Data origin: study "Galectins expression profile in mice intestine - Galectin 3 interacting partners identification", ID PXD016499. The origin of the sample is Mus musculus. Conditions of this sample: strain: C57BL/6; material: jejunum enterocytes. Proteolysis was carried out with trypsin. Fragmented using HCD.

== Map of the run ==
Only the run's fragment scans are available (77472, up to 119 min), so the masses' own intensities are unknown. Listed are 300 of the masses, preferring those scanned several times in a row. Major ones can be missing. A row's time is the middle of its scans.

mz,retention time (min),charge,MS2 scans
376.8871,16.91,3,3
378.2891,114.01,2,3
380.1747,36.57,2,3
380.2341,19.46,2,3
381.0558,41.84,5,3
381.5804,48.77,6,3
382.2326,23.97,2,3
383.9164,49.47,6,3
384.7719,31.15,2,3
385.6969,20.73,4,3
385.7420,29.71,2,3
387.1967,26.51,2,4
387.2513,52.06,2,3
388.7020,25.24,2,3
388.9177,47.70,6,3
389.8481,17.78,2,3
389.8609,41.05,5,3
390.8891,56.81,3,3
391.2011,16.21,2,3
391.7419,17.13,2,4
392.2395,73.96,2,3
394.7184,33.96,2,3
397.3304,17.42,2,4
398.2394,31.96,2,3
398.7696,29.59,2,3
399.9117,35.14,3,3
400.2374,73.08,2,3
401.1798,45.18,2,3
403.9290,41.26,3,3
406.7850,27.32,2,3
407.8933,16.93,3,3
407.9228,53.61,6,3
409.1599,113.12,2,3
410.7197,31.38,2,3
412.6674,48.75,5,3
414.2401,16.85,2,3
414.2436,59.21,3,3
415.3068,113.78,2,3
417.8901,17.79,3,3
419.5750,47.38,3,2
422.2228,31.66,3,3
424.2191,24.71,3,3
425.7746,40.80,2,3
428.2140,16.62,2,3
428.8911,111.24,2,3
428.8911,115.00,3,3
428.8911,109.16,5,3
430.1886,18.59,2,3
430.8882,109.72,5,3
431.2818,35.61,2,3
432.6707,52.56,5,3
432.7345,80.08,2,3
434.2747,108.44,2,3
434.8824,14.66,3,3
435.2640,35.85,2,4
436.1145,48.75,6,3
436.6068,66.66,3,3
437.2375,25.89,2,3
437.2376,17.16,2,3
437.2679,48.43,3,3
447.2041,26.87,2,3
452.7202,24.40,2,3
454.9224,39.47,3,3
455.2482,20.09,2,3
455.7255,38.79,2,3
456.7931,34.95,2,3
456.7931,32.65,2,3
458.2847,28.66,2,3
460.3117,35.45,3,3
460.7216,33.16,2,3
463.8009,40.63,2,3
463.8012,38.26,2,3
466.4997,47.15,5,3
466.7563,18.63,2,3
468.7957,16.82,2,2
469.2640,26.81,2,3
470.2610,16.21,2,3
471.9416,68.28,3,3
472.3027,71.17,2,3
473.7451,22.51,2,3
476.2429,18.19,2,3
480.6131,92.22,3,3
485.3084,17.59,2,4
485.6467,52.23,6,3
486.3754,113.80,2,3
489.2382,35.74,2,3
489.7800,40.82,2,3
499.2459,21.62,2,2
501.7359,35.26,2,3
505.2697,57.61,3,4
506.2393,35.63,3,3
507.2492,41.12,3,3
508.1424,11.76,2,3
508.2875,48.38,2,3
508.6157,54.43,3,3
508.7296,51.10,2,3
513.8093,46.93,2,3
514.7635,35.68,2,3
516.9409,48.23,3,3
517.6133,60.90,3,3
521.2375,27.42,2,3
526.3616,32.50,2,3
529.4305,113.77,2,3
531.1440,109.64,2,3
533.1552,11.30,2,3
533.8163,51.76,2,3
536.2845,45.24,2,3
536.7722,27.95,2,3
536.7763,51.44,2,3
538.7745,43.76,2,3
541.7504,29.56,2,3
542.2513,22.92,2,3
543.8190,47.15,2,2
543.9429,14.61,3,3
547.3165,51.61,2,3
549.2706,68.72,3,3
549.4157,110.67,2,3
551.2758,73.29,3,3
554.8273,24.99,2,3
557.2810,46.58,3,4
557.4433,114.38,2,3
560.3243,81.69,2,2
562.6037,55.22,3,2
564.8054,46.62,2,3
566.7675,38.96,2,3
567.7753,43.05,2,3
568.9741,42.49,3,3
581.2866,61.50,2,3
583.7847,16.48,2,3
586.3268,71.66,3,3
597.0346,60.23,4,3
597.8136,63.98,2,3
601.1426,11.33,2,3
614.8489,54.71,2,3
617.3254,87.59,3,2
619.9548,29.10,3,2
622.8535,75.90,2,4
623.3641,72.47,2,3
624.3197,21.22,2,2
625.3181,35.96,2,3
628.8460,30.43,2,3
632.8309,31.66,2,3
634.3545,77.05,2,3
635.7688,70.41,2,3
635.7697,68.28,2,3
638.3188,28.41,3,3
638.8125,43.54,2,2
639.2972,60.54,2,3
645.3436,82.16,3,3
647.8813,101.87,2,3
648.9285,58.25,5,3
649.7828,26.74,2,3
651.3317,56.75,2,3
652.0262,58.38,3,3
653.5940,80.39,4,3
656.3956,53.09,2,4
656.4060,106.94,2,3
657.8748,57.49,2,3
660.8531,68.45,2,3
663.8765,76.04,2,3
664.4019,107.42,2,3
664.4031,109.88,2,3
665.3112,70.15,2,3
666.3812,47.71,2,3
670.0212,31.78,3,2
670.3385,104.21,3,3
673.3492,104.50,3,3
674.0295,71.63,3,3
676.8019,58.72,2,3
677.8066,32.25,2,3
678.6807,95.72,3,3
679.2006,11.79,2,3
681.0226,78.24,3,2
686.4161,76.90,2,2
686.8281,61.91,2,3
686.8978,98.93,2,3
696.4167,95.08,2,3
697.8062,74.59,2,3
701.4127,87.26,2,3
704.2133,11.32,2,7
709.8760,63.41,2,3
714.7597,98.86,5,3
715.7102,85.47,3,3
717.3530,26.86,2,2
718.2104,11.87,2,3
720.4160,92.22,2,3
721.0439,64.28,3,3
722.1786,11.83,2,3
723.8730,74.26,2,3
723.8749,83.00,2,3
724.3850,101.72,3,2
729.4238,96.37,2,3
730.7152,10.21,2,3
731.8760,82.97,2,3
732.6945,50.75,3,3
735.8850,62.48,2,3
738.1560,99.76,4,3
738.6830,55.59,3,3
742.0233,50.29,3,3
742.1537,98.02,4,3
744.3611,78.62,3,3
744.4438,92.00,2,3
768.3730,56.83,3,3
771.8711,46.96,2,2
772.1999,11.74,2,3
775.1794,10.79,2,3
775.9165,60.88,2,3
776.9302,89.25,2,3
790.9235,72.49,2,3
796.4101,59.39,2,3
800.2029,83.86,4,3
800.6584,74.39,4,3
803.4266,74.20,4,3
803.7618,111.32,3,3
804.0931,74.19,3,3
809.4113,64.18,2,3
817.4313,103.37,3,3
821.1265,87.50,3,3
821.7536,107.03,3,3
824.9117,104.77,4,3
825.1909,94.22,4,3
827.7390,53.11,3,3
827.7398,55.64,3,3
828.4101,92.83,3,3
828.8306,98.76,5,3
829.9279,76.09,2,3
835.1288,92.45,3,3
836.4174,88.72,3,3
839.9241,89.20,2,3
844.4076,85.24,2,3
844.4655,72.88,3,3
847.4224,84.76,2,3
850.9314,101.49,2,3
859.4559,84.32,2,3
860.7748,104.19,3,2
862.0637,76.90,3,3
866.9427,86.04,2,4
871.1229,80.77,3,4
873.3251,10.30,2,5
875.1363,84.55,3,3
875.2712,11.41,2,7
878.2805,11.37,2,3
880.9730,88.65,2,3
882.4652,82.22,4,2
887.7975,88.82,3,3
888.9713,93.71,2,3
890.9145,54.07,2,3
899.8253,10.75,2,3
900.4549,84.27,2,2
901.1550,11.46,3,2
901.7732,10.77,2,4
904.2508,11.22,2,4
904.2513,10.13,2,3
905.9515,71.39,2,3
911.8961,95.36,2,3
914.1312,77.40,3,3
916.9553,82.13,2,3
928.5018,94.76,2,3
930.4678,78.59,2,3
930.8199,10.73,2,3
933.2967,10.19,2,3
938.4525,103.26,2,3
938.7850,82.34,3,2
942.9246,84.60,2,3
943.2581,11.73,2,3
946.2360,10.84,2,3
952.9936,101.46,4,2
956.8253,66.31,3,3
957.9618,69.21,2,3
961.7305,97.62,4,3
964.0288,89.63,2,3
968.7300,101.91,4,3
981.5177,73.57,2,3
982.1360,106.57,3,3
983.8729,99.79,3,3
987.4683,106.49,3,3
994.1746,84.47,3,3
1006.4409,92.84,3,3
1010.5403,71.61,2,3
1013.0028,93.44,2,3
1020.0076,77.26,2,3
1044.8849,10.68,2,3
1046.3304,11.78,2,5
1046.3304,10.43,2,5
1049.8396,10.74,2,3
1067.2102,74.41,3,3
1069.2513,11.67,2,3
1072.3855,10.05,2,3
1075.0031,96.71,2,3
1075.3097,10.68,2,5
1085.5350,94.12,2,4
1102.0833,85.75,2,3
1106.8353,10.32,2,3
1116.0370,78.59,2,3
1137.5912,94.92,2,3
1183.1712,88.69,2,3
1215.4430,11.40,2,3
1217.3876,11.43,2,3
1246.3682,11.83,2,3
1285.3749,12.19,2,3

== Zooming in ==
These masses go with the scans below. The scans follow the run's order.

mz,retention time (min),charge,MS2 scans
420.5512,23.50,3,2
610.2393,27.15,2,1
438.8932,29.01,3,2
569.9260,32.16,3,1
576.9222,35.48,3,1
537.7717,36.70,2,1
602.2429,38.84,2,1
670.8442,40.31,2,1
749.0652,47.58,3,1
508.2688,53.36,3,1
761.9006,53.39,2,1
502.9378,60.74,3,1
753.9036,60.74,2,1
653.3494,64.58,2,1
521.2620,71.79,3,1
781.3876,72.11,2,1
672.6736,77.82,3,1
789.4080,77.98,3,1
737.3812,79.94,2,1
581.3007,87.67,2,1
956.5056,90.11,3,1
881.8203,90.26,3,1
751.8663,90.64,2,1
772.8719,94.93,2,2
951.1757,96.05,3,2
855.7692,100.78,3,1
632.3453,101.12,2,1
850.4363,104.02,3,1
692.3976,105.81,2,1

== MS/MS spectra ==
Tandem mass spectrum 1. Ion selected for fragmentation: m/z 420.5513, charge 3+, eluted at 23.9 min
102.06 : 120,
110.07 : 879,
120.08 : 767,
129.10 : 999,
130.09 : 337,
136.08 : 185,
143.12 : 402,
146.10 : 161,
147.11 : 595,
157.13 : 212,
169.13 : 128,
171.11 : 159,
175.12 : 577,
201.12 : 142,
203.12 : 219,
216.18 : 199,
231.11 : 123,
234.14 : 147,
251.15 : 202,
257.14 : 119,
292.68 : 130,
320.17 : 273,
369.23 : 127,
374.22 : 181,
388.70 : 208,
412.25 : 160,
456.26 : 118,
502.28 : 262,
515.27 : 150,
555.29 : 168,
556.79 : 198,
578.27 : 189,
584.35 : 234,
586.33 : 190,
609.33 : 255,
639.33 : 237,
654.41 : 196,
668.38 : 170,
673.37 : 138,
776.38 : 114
Candidate peptides:
* (+26.02)-FGGPVHHQAQR [0.40]
* none of these [0.60]
Annotation: 110.07: imm(H); 120.08: imm(F); 146.10: a1; 175.12: y1; 203.12: a2; 231.11: b2; 320.17: y5 2+; 374.22: y3; 388.70: y6 2+; 502.28: y4; 515.27: y9 2+; 639.33: y5; 776.38: y6

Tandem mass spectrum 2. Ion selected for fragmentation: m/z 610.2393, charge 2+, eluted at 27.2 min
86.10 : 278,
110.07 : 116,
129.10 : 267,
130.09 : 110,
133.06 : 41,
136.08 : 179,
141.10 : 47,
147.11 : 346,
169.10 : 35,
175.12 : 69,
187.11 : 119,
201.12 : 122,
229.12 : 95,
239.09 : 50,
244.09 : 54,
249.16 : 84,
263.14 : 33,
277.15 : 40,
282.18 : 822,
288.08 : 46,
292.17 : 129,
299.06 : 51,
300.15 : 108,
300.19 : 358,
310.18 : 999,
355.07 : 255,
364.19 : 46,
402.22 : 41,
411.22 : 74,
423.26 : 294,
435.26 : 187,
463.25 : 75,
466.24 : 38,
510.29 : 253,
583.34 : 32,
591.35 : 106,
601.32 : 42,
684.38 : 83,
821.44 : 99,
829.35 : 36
Candidate peptides:
* DQM(+15.99)SM(+15.99)EGFSR [0.90]
Annotation: 175.12: y1; 244.09: b2; 466.24: y4; 829.35: y7

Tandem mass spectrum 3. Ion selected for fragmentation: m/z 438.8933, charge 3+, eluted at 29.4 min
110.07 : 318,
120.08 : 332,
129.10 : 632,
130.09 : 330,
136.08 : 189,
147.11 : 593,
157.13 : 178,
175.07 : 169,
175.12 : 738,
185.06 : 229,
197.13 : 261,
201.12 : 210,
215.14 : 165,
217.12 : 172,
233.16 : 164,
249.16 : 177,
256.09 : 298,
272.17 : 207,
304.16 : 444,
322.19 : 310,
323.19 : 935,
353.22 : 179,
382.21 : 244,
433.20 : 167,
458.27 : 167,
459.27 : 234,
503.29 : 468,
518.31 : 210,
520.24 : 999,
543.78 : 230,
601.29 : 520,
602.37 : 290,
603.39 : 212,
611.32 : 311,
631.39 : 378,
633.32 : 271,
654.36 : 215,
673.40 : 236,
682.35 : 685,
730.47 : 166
Candidate peptides:
* IDRPEAISEER [0.99]
Annotation: 175.12: y1; 201.12: a2; 304.16: y2; 433.20: y3; 520.24: y4; 543.78: y9 2+; 601.29: y10 2+; 611.32: b5; 633.32: y5; 654.36: a6; 682.35: b6

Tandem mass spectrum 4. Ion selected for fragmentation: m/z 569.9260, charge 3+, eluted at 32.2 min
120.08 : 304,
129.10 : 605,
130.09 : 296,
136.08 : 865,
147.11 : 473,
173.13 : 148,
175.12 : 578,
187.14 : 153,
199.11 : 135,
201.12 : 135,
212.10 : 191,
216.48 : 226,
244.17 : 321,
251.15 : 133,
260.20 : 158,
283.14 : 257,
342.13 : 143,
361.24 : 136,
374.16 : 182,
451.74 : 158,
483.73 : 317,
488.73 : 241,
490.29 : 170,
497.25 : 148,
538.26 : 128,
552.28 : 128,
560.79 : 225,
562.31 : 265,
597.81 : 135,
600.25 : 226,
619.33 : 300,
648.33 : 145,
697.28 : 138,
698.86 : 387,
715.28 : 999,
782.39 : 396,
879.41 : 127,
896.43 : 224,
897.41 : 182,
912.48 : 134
Candidate peptides:
* GC(+57.02)RPEDPNYEETIK [0.99]
Annotation: 129.10: y1-H2O; 130.09: y1-NH3; 136.08: imm(Y); 147.11: y1; 212.10: internal-PN; 260.20: y2; 342.13: internal-PED; 361.24: y3; 374.16: b3; 488.73: y8-NH3 2+; 490.29: y4; 497.25: y8 2+; 600.25: b5; 619.33: y5; 697.28: b6-H2O; 715.28: b6; 782.39: y6; 879.41: y7-NH3; 896.43: y7

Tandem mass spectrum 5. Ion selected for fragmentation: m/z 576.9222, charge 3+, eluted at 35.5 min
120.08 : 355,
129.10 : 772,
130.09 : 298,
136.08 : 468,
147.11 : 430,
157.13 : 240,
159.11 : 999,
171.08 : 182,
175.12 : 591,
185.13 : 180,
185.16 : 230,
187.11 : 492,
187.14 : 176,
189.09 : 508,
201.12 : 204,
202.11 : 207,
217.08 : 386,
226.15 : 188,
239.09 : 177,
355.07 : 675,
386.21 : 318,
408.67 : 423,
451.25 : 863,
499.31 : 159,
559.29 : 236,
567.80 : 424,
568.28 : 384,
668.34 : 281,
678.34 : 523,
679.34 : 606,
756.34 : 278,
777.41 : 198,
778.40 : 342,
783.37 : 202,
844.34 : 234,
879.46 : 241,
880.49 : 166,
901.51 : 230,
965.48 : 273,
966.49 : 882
Candidate peptides: unassigned

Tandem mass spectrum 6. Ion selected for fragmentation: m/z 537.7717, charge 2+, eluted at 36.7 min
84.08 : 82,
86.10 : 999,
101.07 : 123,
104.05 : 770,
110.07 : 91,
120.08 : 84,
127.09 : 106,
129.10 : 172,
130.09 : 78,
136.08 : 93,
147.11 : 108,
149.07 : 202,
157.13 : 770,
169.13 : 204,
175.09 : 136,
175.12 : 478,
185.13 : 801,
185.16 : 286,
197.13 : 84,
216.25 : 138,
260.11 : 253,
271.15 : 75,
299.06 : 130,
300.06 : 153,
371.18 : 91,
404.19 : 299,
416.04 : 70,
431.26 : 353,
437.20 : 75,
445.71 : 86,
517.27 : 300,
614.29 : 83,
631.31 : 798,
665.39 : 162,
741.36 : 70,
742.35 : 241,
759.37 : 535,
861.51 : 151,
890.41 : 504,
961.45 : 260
Candidate peptides:
* LAMQNLNDR [0.99]
Annotation: 86.10: imm(L/I); 101.07: imm(Q); 104.05: imm(M); 157.13: a2; 175.12: y1; 185.13: b2; 260.11: internal-MQ; 371.18: y6-H2O 2+; 404.19: y3; 437.20: y7-NH3 2+; 445.71: y7 2+; 517.27: y4; 614.29: y5-NH3; 631.31: y5; 741.36: y6-H2O; 742.35: y6-NH3; 759.37: y6; 890.41: y7; 961.45: y8

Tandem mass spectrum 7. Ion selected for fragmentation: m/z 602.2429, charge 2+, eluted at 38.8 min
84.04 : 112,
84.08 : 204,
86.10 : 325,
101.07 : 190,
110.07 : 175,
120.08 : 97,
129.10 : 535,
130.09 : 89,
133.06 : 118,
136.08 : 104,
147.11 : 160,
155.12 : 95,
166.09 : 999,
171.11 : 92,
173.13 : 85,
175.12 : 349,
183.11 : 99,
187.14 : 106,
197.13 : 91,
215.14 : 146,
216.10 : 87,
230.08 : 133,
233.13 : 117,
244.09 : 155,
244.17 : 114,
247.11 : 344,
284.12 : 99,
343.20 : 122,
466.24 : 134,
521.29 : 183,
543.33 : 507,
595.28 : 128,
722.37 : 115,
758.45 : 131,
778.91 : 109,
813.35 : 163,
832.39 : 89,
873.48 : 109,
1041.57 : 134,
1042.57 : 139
Relative to scan 2, this peptide measures about 15.99 Da lighter. Shared peaks include that scan's b2, y1 and y4. Shifted by that mass: scan 2's y7 to 813.35.
Candidate peptides:
* DQM(+15.99)SMEGFSR [0.98]
Annotation: 84.04: imm(E-H2O); 101.07: imm(Q); 120.08: imm(F); 175.12: y1; 216.10: a2; 244.09: b2; 466.24: y4; 595.28: y5; 813.35: y7
Further peaks fit a co-eluting peptide: VM(+15.99)LGETNPADSKPGTIR, 3+, precursor 601.31. Ions: 247.11: b2; 543.33: y5; 758.45: y7; 873.48: y8; 1041.57: y10

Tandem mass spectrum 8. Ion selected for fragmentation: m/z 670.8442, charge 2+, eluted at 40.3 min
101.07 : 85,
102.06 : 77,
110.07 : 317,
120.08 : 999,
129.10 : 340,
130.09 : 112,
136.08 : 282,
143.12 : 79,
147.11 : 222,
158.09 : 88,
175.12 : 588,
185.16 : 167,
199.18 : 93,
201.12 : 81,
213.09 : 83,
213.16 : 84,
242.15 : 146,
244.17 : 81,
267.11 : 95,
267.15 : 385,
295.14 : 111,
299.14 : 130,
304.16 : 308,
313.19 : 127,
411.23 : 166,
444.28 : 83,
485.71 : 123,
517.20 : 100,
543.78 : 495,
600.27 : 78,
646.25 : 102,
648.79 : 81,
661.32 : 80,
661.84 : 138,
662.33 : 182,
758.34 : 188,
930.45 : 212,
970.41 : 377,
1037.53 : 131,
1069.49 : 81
Candidate peptides:
* (+26.02)-IDRPEAISEER [0.30]
* none of these [0.70]
Annotation: 102.06: imm(E); 158.09: y1-NH3; 175.12: y1; 304.16: y2; 411.23: b3; 543.78: y9 2+; 661.84: parent-H2O 2+; 662.33: parent-NH3 2+; 930.45: y8; 1037.53: b9

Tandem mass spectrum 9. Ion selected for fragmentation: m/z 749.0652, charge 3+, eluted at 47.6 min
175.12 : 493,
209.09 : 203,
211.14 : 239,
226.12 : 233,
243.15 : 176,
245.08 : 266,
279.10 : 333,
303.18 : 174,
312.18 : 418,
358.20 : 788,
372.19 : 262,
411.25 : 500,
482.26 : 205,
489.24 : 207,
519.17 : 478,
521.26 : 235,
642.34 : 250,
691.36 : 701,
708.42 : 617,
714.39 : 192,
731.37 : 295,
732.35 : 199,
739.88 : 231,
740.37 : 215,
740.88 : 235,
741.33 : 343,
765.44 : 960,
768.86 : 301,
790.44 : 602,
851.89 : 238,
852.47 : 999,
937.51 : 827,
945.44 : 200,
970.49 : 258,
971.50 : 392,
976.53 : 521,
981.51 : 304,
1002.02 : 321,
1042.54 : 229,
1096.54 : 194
Candidate peptides:
* NKEPRPPSYTVSVVGLSGTEK [0.90]
Annotation: 226.12: b2-NH3; 243.15: b2; 372.19: b3; 521.26: y5; 691.36: y7; 937.51: y18 2+; 976.53: y10; 1002.02: y19 2+

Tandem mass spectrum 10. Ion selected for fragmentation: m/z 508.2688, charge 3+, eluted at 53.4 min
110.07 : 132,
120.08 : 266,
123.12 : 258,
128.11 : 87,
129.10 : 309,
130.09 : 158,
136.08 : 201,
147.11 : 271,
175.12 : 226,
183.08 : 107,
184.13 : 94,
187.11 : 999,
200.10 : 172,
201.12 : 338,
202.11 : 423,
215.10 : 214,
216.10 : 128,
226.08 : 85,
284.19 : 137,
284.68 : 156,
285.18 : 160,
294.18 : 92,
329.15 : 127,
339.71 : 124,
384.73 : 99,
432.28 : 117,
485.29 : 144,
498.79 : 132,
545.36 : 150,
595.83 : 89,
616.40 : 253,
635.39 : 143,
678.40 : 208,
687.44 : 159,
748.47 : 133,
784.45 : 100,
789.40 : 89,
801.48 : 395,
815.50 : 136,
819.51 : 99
Candidate peptides:
* NEAEM(+15.99)LAINKVFK [0.90]
Annotation: 120.08: imm(F); 129.10: y1-H2O; 130.09: y1-NH3; 147.11: y1; 216.10: a2; 226.08: b2-H2O; 294.18: y2; 595.83: y10-H2O 2+; 635.39: y5; 748.47: y6; 819.51: y7

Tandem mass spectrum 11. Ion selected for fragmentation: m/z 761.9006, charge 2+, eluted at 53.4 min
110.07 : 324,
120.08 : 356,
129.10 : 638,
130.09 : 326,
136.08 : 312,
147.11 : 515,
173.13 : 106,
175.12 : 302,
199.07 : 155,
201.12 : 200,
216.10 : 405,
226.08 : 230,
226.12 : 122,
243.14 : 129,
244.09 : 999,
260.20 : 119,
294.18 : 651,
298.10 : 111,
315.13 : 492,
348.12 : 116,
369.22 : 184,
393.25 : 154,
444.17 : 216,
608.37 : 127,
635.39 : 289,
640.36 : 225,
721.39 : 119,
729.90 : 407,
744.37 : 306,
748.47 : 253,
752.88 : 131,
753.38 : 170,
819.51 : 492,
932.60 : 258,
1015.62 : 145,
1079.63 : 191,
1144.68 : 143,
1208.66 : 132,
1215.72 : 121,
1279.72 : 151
Same neutral mass as scan 10, at another charge and at about the same time. Recurring here: scan 10's y1, y2, y5, y6 and y7.
Candidate peptides:
* NEAEM(+15.99)LAINKVFK [0.99]
Annotation: 120.08: imm(F); 129.10: y1-H2O; 130.09: y1-NH3; 147.11: y1; 216.10: a2; 226.08: b2-H2O; 243.14: internal-NK; 244.09: b2; 294.18: y2; 298.10: b3-NH3; 315.13: b3; 348.12: internal-AEM(+15.99); 393.25: y3; 444.17: b4; 635.39: y5; 640.36: y11 2+; 729.90: parent-CH4SO 2+; 748.47: y6; 753.38: parent-NH3 2+; 819.51: y7; 932.60: y8; 1079.63: y9; 1144.68: y10-CH4SO; 1208.66: y10; 1215.72: y11-CH4SO; 1279.72: y11

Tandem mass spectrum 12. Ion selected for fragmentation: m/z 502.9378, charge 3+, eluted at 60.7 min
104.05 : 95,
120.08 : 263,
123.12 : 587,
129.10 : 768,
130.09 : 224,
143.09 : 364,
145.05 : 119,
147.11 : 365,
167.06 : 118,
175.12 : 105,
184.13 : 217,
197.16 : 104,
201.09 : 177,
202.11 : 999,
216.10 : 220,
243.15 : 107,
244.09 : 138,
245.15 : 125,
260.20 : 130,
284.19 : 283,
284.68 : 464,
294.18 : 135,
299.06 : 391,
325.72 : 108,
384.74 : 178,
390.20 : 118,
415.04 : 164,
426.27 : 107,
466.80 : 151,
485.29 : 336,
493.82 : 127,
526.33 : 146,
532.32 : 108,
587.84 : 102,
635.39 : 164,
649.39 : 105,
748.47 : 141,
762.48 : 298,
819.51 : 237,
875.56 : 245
Compared with scan 10, the neutral mass is about 15.99 Da lighter. Recurring here: scan 10's y1, y2, y5, y6 and y7.
Candidate peptides:
* NEAEMLAINKVFK [0.99]
Annotation: 104.05: imm(M); 120.08: imm(F); 129.10: y1-H2O; 130.09: y1-NH3; 147.11: y1; 216.10: a2; 244.09: b2; 294.18: y2; 466.80: y8 2+; 532.32: y9 2+; 587.84: y10-H2O 2+; 635.39: y5; 748.47: y6; 819.51: y7

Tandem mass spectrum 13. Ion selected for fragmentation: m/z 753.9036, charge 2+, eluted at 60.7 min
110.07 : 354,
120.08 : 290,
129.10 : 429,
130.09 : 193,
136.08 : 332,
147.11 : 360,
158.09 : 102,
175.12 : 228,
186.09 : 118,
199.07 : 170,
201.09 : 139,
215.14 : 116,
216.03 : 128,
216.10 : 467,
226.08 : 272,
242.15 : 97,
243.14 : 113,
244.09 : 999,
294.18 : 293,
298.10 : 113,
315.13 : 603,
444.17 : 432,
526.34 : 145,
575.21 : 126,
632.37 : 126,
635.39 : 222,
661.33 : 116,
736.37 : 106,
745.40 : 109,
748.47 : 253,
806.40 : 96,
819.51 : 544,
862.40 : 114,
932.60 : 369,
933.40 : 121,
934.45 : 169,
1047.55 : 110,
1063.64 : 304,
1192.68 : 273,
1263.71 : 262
The same neutral mass as scan 12, at another charge and at about the same time. Shared peaks include scan 12's b2, y1, y2, y5, y6 and y7.
Candidate peptides:
* NEAEMLAINKVFK [0.99]
Annotation: 120.08: imm(F); 129.10: y1-H2O; 130.09: y1-NH3; 147.11: y1; 201.09: internal-EA; 216.10: a2; 226.08: b2-H2O; 244.09: b2; 294.18: y2; 298.10: b3-NH3; 315.13: b3; 444.17: b4; 575.21: b5; 632.37: y11 2+; 635.39: y5; 748.47: y6; 819.51: y7; 932.60: y8; 1063.64: y9; 1192.68: y10; 1263.71: y11

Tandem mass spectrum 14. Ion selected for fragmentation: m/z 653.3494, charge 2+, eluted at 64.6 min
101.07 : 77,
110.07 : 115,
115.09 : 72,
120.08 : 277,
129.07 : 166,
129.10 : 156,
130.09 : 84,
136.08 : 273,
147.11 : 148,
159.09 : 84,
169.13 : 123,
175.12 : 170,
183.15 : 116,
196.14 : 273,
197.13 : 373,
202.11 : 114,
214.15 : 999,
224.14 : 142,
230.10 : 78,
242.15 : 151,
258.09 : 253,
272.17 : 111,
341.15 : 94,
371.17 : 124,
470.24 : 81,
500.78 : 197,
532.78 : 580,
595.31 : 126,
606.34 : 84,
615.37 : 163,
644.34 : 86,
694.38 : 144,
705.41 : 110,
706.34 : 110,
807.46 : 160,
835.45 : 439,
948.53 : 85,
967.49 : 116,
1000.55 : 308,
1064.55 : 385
Candidate peptides:
* QIPC(+57.02)IVSM(+15.99)LTK [0.99]
Annotation: 101.07: a1; 129.10: y1-H2O; 130.09: y1-NH3; 147.11: y1; 214.15: a2; 224.14: b2-H2O; 230.10: internal-PC(+57.02)-CO; 242.15: b2; 258.09: internal-PC(+57.02); 371.17: internal-IPC(+57.02); 470.24: internal-PC(+57.02)IV; 500.78: y9-CH4SO 2+; 532.78: y9 2+; 595.31: y5; 644.34: parent-H2O 2+; 694.38: y6; 807.46: y7; 967.49: y8; 1000.55: y9-CH4SO; 1064.55: y9

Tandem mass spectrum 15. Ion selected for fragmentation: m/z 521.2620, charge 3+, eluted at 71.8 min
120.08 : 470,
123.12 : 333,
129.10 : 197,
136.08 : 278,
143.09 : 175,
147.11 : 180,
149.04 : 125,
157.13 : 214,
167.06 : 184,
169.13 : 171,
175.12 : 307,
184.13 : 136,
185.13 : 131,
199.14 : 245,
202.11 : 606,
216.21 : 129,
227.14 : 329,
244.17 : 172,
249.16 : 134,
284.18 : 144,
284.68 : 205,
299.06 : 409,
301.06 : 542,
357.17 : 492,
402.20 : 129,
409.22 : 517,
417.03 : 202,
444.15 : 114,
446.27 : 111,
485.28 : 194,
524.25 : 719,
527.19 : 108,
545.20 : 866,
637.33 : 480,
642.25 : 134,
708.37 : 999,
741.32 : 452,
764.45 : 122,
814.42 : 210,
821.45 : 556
Candidate peptides:
* TPADC(+57.02)PVIAIDSFR [0.99]
Annotation: 120.08: imm(F); 157.13: internal-IA-CO; 175.12: y1; 185.13: internal-IA; 409.22: y3; 444.15: internal-PADC(+57.02); 524.25: y4; 527.19: b5-H2O; 545.20: b5; 637.33: y5; 642.25: b6; 708.37: y6; 741.32: b7; 821.45: y7

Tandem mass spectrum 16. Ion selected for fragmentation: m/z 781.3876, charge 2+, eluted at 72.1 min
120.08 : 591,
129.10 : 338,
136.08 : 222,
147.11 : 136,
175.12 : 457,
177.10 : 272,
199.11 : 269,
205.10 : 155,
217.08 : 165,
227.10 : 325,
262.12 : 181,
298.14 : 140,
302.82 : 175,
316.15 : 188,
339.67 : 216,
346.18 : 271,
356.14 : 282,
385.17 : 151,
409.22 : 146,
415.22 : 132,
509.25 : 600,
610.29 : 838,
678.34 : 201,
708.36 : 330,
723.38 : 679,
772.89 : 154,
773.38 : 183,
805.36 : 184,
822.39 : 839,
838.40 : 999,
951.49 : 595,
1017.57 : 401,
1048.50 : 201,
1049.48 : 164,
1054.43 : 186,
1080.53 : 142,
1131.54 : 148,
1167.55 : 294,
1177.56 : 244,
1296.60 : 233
The same neutral mass as scan 15, in a different charge state and at about the same time. The peaks in common include that scan's y1, y3 and y6.
Candidate peptides:
* TPADC(+57.02)PVIAIDSFR [0.90]
Annotation: 120.08: imm(F); 175.12: y1; 199.11: b2; 385.17: b4; 409.22: y3; 708.36: y6; 1017.57: y9

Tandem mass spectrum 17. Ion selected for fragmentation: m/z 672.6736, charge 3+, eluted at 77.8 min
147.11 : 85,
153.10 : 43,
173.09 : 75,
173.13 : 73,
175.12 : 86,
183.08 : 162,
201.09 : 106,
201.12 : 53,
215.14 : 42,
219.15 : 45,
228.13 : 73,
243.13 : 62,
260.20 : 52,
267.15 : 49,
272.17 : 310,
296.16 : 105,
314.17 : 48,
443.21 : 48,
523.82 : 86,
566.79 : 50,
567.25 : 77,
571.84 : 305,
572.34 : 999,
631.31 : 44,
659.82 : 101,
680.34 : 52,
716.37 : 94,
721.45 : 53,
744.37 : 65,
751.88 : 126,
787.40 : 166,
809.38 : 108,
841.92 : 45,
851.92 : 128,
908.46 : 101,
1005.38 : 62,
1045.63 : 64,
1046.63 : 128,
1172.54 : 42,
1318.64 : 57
Candidate peptides:
* (+42.01)-ASLEAAIADAEQRGEMAIK [0.85]
* none of these [0.15]
Annotation: 147.11: y1; 173.09: a2; 183.08: b2-H2O; 201.09: b2; 260.20: y2; 296.16: y5 2+; 314.17: b3; 443.21: b4; 566.79: y10 2+; 631.31: y6-NH3; 659.82: y12 2+; 716.37: y13 2+; 751.88: y14 2+; 787.40: y15 2+; 851.92: y16 2+; 908.46: y17 2+; 1318.64: y12

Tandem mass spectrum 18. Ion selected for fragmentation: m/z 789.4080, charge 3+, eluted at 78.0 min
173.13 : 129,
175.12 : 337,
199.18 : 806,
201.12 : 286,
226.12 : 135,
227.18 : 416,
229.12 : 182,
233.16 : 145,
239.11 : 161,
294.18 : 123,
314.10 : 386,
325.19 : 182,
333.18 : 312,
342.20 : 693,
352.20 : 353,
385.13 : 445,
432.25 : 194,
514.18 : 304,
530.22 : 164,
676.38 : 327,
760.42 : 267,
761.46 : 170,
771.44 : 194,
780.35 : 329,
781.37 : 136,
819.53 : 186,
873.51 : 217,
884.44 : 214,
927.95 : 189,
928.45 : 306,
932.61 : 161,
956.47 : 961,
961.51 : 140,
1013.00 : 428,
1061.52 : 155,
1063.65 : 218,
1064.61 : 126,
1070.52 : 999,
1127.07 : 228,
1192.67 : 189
Candidate peptides:
* ILDLGSGSGRDC(+57.02)YVLSQLVGEK [0.90]
Annotation: 173.13: internal-LS-CO; 199.18: a2; 201.12: internal-LS; 227.18: b2; 229.12: internal-LD; 333.18: y3; 342.20: b3; 432.25: y4; 760.42: y7; 873.51: y8; 884.44: y16 2+; 927.95: y17 2+; 928.45: y17 2+ M+1; 956.47: y18 2+; 1013.00: y19 2+; 1061.52: y20-H2O 2+; 1070.52: y20 2+; 1127.07: y21 2+

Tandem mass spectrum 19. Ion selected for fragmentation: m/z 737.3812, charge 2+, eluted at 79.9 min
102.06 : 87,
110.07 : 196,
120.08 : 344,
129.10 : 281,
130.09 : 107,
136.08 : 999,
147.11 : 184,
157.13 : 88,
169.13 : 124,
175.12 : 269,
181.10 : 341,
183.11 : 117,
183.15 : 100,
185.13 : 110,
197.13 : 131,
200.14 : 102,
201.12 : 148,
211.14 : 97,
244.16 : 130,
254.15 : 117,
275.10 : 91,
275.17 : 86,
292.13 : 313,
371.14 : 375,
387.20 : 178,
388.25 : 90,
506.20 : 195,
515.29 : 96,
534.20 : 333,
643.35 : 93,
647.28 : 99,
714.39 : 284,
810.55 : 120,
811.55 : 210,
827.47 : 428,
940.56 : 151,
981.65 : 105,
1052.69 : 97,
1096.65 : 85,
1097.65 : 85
Candidate peptides:
* C(+39.99)LNYILAQKPDR [0.70]
* none of these [0.30]
Annotation: 136.08: imm(Y); 157.13: internal-LA-CO; 175.12: y1; 185.13: internal-LA; 371.14: b3; 387.20: y3; 506.20: a4; 515.29: y4; 534.20: b4; 643.35: y5; 647.28: b5; 714.39: y6; 827.47: y7; 940.56: y8

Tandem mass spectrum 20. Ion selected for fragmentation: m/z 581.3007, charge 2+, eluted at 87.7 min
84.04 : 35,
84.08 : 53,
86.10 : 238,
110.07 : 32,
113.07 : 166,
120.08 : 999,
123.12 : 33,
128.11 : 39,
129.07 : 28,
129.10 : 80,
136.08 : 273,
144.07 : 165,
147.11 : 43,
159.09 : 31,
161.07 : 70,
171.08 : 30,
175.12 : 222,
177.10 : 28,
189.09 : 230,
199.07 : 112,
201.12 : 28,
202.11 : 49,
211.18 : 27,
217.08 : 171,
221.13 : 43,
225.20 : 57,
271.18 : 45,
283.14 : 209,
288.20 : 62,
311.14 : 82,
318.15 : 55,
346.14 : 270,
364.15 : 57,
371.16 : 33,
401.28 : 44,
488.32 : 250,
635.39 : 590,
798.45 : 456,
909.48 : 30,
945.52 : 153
Candidate peptides:
* DTFYFSILR [0.99]
Annotation: 86.10: imm(L/I); 120.08: imm(F); 136.08: imm(Y); 175.12: y1; 189.09: a2; 199.07: b2-H2O; 201.12: internal-SI; 217.08: b2; 271.18: y2-NH3; 283.14: internal-FY-CO; 288.20: y2; 311.14: internal-FY; 346.14: b3-H2O; 364.15: b3; 401.28: y3; 488.32: y4; 635.39: y5; 798.45: y6; 945.52: y7

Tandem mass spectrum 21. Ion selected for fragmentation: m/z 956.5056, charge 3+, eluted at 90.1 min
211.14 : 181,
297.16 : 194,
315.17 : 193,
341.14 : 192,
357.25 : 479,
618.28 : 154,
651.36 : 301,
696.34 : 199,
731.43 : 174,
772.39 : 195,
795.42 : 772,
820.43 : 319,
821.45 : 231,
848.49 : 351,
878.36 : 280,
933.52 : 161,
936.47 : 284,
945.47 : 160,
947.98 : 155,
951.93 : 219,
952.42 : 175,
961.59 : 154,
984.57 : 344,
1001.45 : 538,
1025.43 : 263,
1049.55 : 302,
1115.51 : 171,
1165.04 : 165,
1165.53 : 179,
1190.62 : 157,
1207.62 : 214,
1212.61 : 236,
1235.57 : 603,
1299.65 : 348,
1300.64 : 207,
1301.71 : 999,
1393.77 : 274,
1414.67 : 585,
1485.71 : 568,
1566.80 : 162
Candidate peptides:
* IANLM(+15.99)HVPPSLFTEPNEISQYLPIK [0.90]
Annotation: 341.14: internal-EPN; 357.25: y3; 651.36: y11 2+; 696.34: b6; 795.42: b7; 848.49: y7; 945.47: b17-NH3 2+; 1301.71: y11; 1566.80: b14

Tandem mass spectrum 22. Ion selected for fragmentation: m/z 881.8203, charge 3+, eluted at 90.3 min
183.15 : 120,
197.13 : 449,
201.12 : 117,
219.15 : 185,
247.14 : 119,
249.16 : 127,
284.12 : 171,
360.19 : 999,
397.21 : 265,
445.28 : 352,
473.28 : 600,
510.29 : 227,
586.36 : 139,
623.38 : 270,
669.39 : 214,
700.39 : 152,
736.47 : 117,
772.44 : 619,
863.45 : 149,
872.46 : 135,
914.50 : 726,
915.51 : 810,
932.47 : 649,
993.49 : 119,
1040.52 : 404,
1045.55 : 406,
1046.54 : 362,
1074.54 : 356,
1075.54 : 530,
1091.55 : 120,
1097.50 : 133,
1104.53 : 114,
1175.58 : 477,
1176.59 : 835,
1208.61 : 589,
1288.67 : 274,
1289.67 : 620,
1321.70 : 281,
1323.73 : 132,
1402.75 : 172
Candidate peptides:
* LPGELLITEKEVIYIC(+57.02)PFNGPIK [0.90]
Annotation: 183.15: a2; 284.12: internal-PGE; 397.21: b4; 510.29: b5; 623.38: b6; 736.47: b7; 772.44: y7; 932.47: y8; 1045.55: y9; 1208.61: y10; 1321.70: y11

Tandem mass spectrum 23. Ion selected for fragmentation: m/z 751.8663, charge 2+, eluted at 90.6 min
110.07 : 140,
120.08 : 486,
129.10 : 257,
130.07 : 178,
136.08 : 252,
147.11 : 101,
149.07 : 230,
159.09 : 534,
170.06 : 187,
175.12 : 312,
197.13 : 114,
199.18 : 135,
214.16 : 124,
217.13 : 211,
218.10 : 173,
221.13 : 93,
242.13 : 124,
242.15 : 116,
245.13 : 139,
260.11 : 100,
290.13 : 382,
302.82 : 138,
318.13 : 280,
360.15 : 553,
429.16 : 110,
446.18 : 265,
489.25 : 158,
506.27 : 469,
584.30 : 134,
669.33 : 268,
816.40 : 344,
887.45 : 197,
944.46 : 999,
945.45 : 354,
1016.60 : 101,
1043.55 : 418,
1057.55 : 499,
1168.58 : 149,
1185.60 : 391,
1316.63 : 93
Candidate peptides:
* WMQLGAFYPFSR [0.99]
Annotation: 120.08: imm(F); 136.08: imm(Y); 159.09: imm(W); 175.12: y1; 217.13: internal-PF-CO; 245.13: internal-PF; 260.11: internal-MQ; 290.13: a2; 318.13: b2; 429.16: b3-NH3; 446.18: b3; 489.25: y4-NH3; 506.27: y4; 584.30: y10-H2O 2+; 669.33: y5; 816.40: y6; 887.45: y7; 944.46: y8; 1057.55: y9; 1168.58: y10-NH3; 1185.60: y10; 1316.63: y11

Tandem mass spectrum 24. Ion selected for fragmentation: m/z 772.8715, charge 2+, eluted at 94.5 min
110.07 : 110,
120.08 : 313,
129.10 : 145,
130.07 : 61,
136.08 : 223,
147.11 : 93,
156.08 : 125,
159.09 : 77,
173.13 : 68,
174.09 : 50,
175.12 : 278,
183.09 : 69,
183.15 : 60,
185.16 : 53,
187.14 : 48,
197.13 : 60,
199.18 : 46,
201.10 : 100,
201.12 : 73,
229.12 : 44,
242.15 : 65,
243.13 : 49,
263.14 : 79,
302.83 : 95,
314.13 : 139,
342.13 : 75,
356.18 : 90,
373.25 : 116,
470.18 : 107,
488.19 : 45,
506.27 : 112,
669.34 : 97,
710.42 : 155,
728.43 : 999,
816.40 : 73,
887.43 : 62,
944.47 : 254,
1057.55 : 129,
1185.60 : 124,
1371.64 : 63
Against scan 23, the neutral mass is about 42.01 Da heavier. The peaks in common include that scan's y1, y4, y5, y6, y7, y8, y9 and y10. Shifted by that mass: that scan's b3 to 488.19.
Candidate peptides:
* (+42.01)-WMQLGAFYPFSR [0.80]
* none of these [0.20]
Annotation: 120.08: imm(F); 136.08: imm(Y); 159.09: imm(W); 175.12: y1; 201.10: a1; 242.15: internal-QL; 342.13: b2-H2O; 470.18: b3-H2O; 488.19: b3; 506.27: y4; 669.34: y5; 816.40: y6; 887.43: y7; 944.47: y8; 1057.55: y9; 1185.60: y10

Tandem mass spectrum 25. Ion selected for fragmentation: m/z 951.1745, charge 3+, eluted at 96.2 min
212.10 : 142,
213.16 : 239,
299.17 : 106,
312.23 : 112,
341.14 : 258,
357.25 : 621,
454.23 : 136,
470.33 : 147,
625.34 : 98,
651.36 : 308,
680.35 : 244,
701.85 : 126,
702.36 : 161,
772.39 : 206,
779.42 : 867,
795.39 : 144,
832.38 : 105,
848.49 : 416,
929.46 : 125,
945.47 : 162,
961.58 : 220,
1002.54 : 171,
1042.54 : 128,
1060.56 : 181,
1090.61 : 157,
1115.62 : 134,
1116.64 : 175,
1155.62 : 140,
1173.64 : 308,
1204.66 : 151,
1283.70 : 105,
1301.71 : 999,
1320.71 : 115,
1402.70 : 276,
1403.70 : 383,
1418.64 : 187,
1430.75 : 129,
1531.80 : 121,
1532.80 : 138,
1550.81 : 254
Relative to scan 21, the neutral mass is about 15.99 Da lighter. Recurring here: that scan's y3, y7, y11 and y11 2+. Shifted by that mass: that scan's b6 to 680.35, b7 to 779.42, b14 to 1550.81.
Candidate peptides:
* IANLMHVPPSLFTEPNEISQYLPIK [0.99]
Annotation: 212.10: internal-PN; 299.17: b3; 341.14: internal-EPN; 357.25: y3; 454.23: internal-PNEI; 470.33: y4; 651.36: y11 2+; 680.35: b6; 779.42: b7; 848.49: y7; 961.58: y8; 1060.56: b10; 1090.61: y9; 1155.62: b11-H2O; 1173.64: b11; 1204.66: y10; 1283.70: y11-H2O; 1301.71: y11; 1320.71: b12; 1430.75: y12; 1531.80: y13; 1532.80: b14-H2O; 1550.81: b14

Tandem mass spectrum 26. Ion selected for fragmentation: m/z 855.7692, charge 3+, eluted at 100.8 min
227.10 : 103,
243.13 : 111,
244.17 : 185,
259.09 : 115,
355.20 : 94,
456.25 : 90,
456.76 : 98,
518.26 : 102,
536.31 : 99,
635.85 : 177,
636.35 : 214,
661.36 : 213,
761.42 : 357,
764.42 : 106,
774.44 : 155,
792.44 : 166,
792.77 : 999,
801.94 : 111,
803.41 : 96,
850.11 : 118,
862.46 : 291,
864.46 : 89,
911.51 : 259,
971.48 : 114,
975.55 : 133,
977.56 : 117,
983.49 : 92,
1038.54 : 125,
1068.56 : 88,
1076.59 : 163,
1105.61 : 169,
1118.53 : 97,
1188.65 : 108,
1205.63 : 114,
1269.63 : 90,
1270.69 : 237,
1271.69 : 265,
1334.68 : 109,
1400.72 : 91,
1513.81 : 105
Candidate peptides:
* (+42.01)-TDVNKIEEFLEETLTPEKYPK [0.80]
* none of these [0.20]
Annotation: 244.17: y2; 259.09: b2; 355.20: internal-PEK; 518.26: internal-PEKY; 761.42: y6; 862.46: y7; 971.48: b8; 975.55: y8; 983.49: y16 2+; 1038.54: y17-H2O 2+; 1076.59: y9; 1118.53: b9; 1205.63: y10; 1334.68: y11

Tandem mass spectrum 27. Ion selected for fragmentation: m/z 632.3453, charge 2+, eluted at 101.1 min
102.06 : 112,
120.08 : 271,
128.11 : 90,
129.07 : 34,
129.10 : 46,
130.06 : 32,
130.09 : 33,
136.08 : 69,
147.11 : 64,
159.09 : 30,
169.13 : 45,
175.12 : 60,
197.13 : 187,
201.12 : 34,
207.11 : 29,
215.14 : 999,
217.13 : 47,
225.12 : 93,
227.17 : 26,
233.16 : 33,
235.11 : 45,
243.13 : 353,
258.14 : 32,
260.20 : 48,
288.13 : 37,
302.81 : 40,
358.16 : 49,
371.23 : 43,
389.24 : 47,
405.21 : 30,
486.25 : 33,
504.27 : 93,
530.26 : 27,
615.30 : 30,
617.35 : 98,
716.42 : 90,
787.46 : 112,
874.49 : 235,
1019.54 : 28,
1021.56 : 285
Candidate peptides:
* (+42.01)-SIFSAVLDELK [0.85]
* none of these [0.15]
Annotation: 102.06: a1; 120.08: imm(F); 129.10: y1-H2O; 130.09: y1-NH3; 147.11: y1; 207.11: internal-FS-CO; 215.14: a2; 225.12: b2-H2O; 235.11: internal-FS; 243.13: b2; 258.14: internal-SAV; 260.20: y2; 358.16: internal-LDE; 371.23: y3-H2O; 389.24: y3; 405.21: internal-FSAV; 486.25: y4-H2O; 504.27: y4; 530.26: b5-H2O; 617.35: y5; 716.42: y6; 787.46: y7; 874.49: y8; 1021.56: y9

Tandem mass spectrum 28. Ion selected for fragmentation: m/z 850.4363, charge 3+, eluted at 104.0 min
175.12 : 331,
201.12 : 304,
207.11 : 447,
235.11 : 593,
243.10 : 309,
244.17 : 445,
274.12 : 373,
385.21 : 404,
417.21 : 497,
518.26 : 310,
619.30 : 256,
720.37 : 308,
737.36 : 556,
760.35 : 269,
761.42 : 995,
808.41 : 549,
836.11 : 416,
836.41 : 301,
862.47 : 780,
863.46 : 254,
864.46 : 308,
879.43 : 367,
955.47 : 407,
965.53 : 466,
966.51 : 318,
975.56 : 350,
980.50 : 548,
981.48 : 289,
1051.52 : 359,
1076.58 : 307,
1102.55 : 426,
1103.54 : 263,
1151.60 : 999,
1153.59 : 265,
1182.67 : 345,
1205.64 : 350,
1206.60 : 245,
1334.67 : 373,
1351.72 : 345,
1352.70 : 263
Candidate peptides:
* (+26.02)-TDVNKIEEFLEETLTPEKYPK [0.70]
* none of these [0.30]
Annotation: 243.10: b2; 244.17: y2; 518.26: internal-PEKY; 737.36: b12 2+; 761.42: y6; 808.41: b7-H2O; 862.47: y7; 955.47: b8; 975.56: y8; 1076.58: y9; 1102.55: b9; 1153.59: b19 2+; 1205.64: y10; 1334.67: y11

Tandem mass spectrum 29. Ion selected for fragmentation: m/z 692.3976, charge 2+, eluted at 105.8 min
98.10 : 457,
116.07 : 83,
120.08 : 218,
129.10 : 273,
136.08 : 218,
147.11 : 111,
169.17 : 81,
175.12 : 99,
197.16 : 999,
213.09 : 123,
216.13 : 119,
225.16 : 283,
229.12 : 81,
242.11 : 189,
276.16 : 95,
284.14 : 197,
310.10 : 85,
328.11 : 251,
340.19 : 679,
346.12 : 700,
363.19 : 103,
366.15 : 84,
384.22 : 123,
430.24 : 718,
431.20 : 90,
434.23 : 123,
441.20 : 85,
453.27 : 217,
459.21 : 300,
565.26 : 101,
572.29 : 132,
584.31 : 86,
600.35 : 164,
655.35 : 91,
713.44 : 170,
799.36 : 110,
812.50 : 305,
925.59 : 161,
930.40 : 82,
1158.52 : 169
Candidate peptides:
* (+42.01)-TSDLIVLGLPWK [0.90]
Annotation: 116.07: a1; 129.10: y1-H2O; 147.11: y1; 213.09: b2-H2O; 328.11: b3-H2O; 346.12: b3; 430.24: y3; 441.20: b4-H2O; 459.21: b4; 572.29: b5; 600.35: y5; 713.44: y6; 812.50: y7; 925.59: y8

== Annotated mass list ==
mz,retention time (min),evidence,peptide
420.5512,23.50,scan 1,(+26.02)-FGGPVHHQAQR (only a guess)
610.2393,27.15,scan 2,DQM(+15.99)SM(+15.99)EGFSR
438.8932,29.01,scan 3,IDRPEAISEER
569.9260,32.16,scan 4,GC(+57.02)RPEDPNYEETIK
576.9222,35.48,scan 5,not assigned
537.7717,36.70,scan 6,LAMQNLNDR
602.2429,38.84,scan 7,DQM(+15.99)SMEGFSR
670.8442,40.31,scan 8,(+26.02)-IDRPEAISEER (only a guess)
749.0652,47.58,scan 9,NKEPRPPSYTVSVVGLSGTEK
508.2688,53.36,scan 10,NEAEM(+15.99)LAINKVFK
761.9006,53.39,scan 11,NEAEM(+15.99)LAINKVFK
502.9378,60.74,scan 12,NEAEMLAINKVFK
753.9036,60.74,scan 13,NEAEMLAINKVFK
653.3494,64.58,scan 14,QIPC(+57.02)IVSM(+15.99)LTK
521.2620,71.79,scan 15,TPADC(+57.02)PVIAIDSFR
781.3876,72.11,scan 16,TPADC(+57.02)PVIAIDSFR
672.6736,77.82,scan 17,(+42.01)-ASLEAAIADAEQRGEMAIK
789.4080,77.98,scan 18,ILDLGSGSGRDC(+57.02)YVLSQLVGEK
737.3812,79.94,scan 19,C(+39.99)LNYILAQKPDR (uncertain)
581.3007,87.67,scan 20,DTFYFSILR
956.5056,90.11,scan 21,IANLM(+15.99)HVPPSLFTEPNEISQYLPIK
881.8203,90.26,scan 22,LPGELLITEKEVIYIC(+57.02)PFNGPIK
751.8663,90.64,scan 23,WMQLGAFYPFSR
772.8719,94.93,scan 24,(+42.01)-WMQLGAFYPFSR (uncertain)
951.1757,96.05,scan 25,IANLMHVPPSLFTEPNEISQYLPIK
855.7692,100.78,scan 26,(+42.01)-TDVNKIEEFLEETLTPEKYPK (uncertain)
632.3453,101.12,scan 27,(+42.01)-SIFSAVLDELK
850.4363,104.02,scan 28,(+26.02)-TDVNKIEEFLEETLTPEKYPK (uncertain)
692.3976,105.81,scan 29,(+42.01)-TSDLIVLGLPWK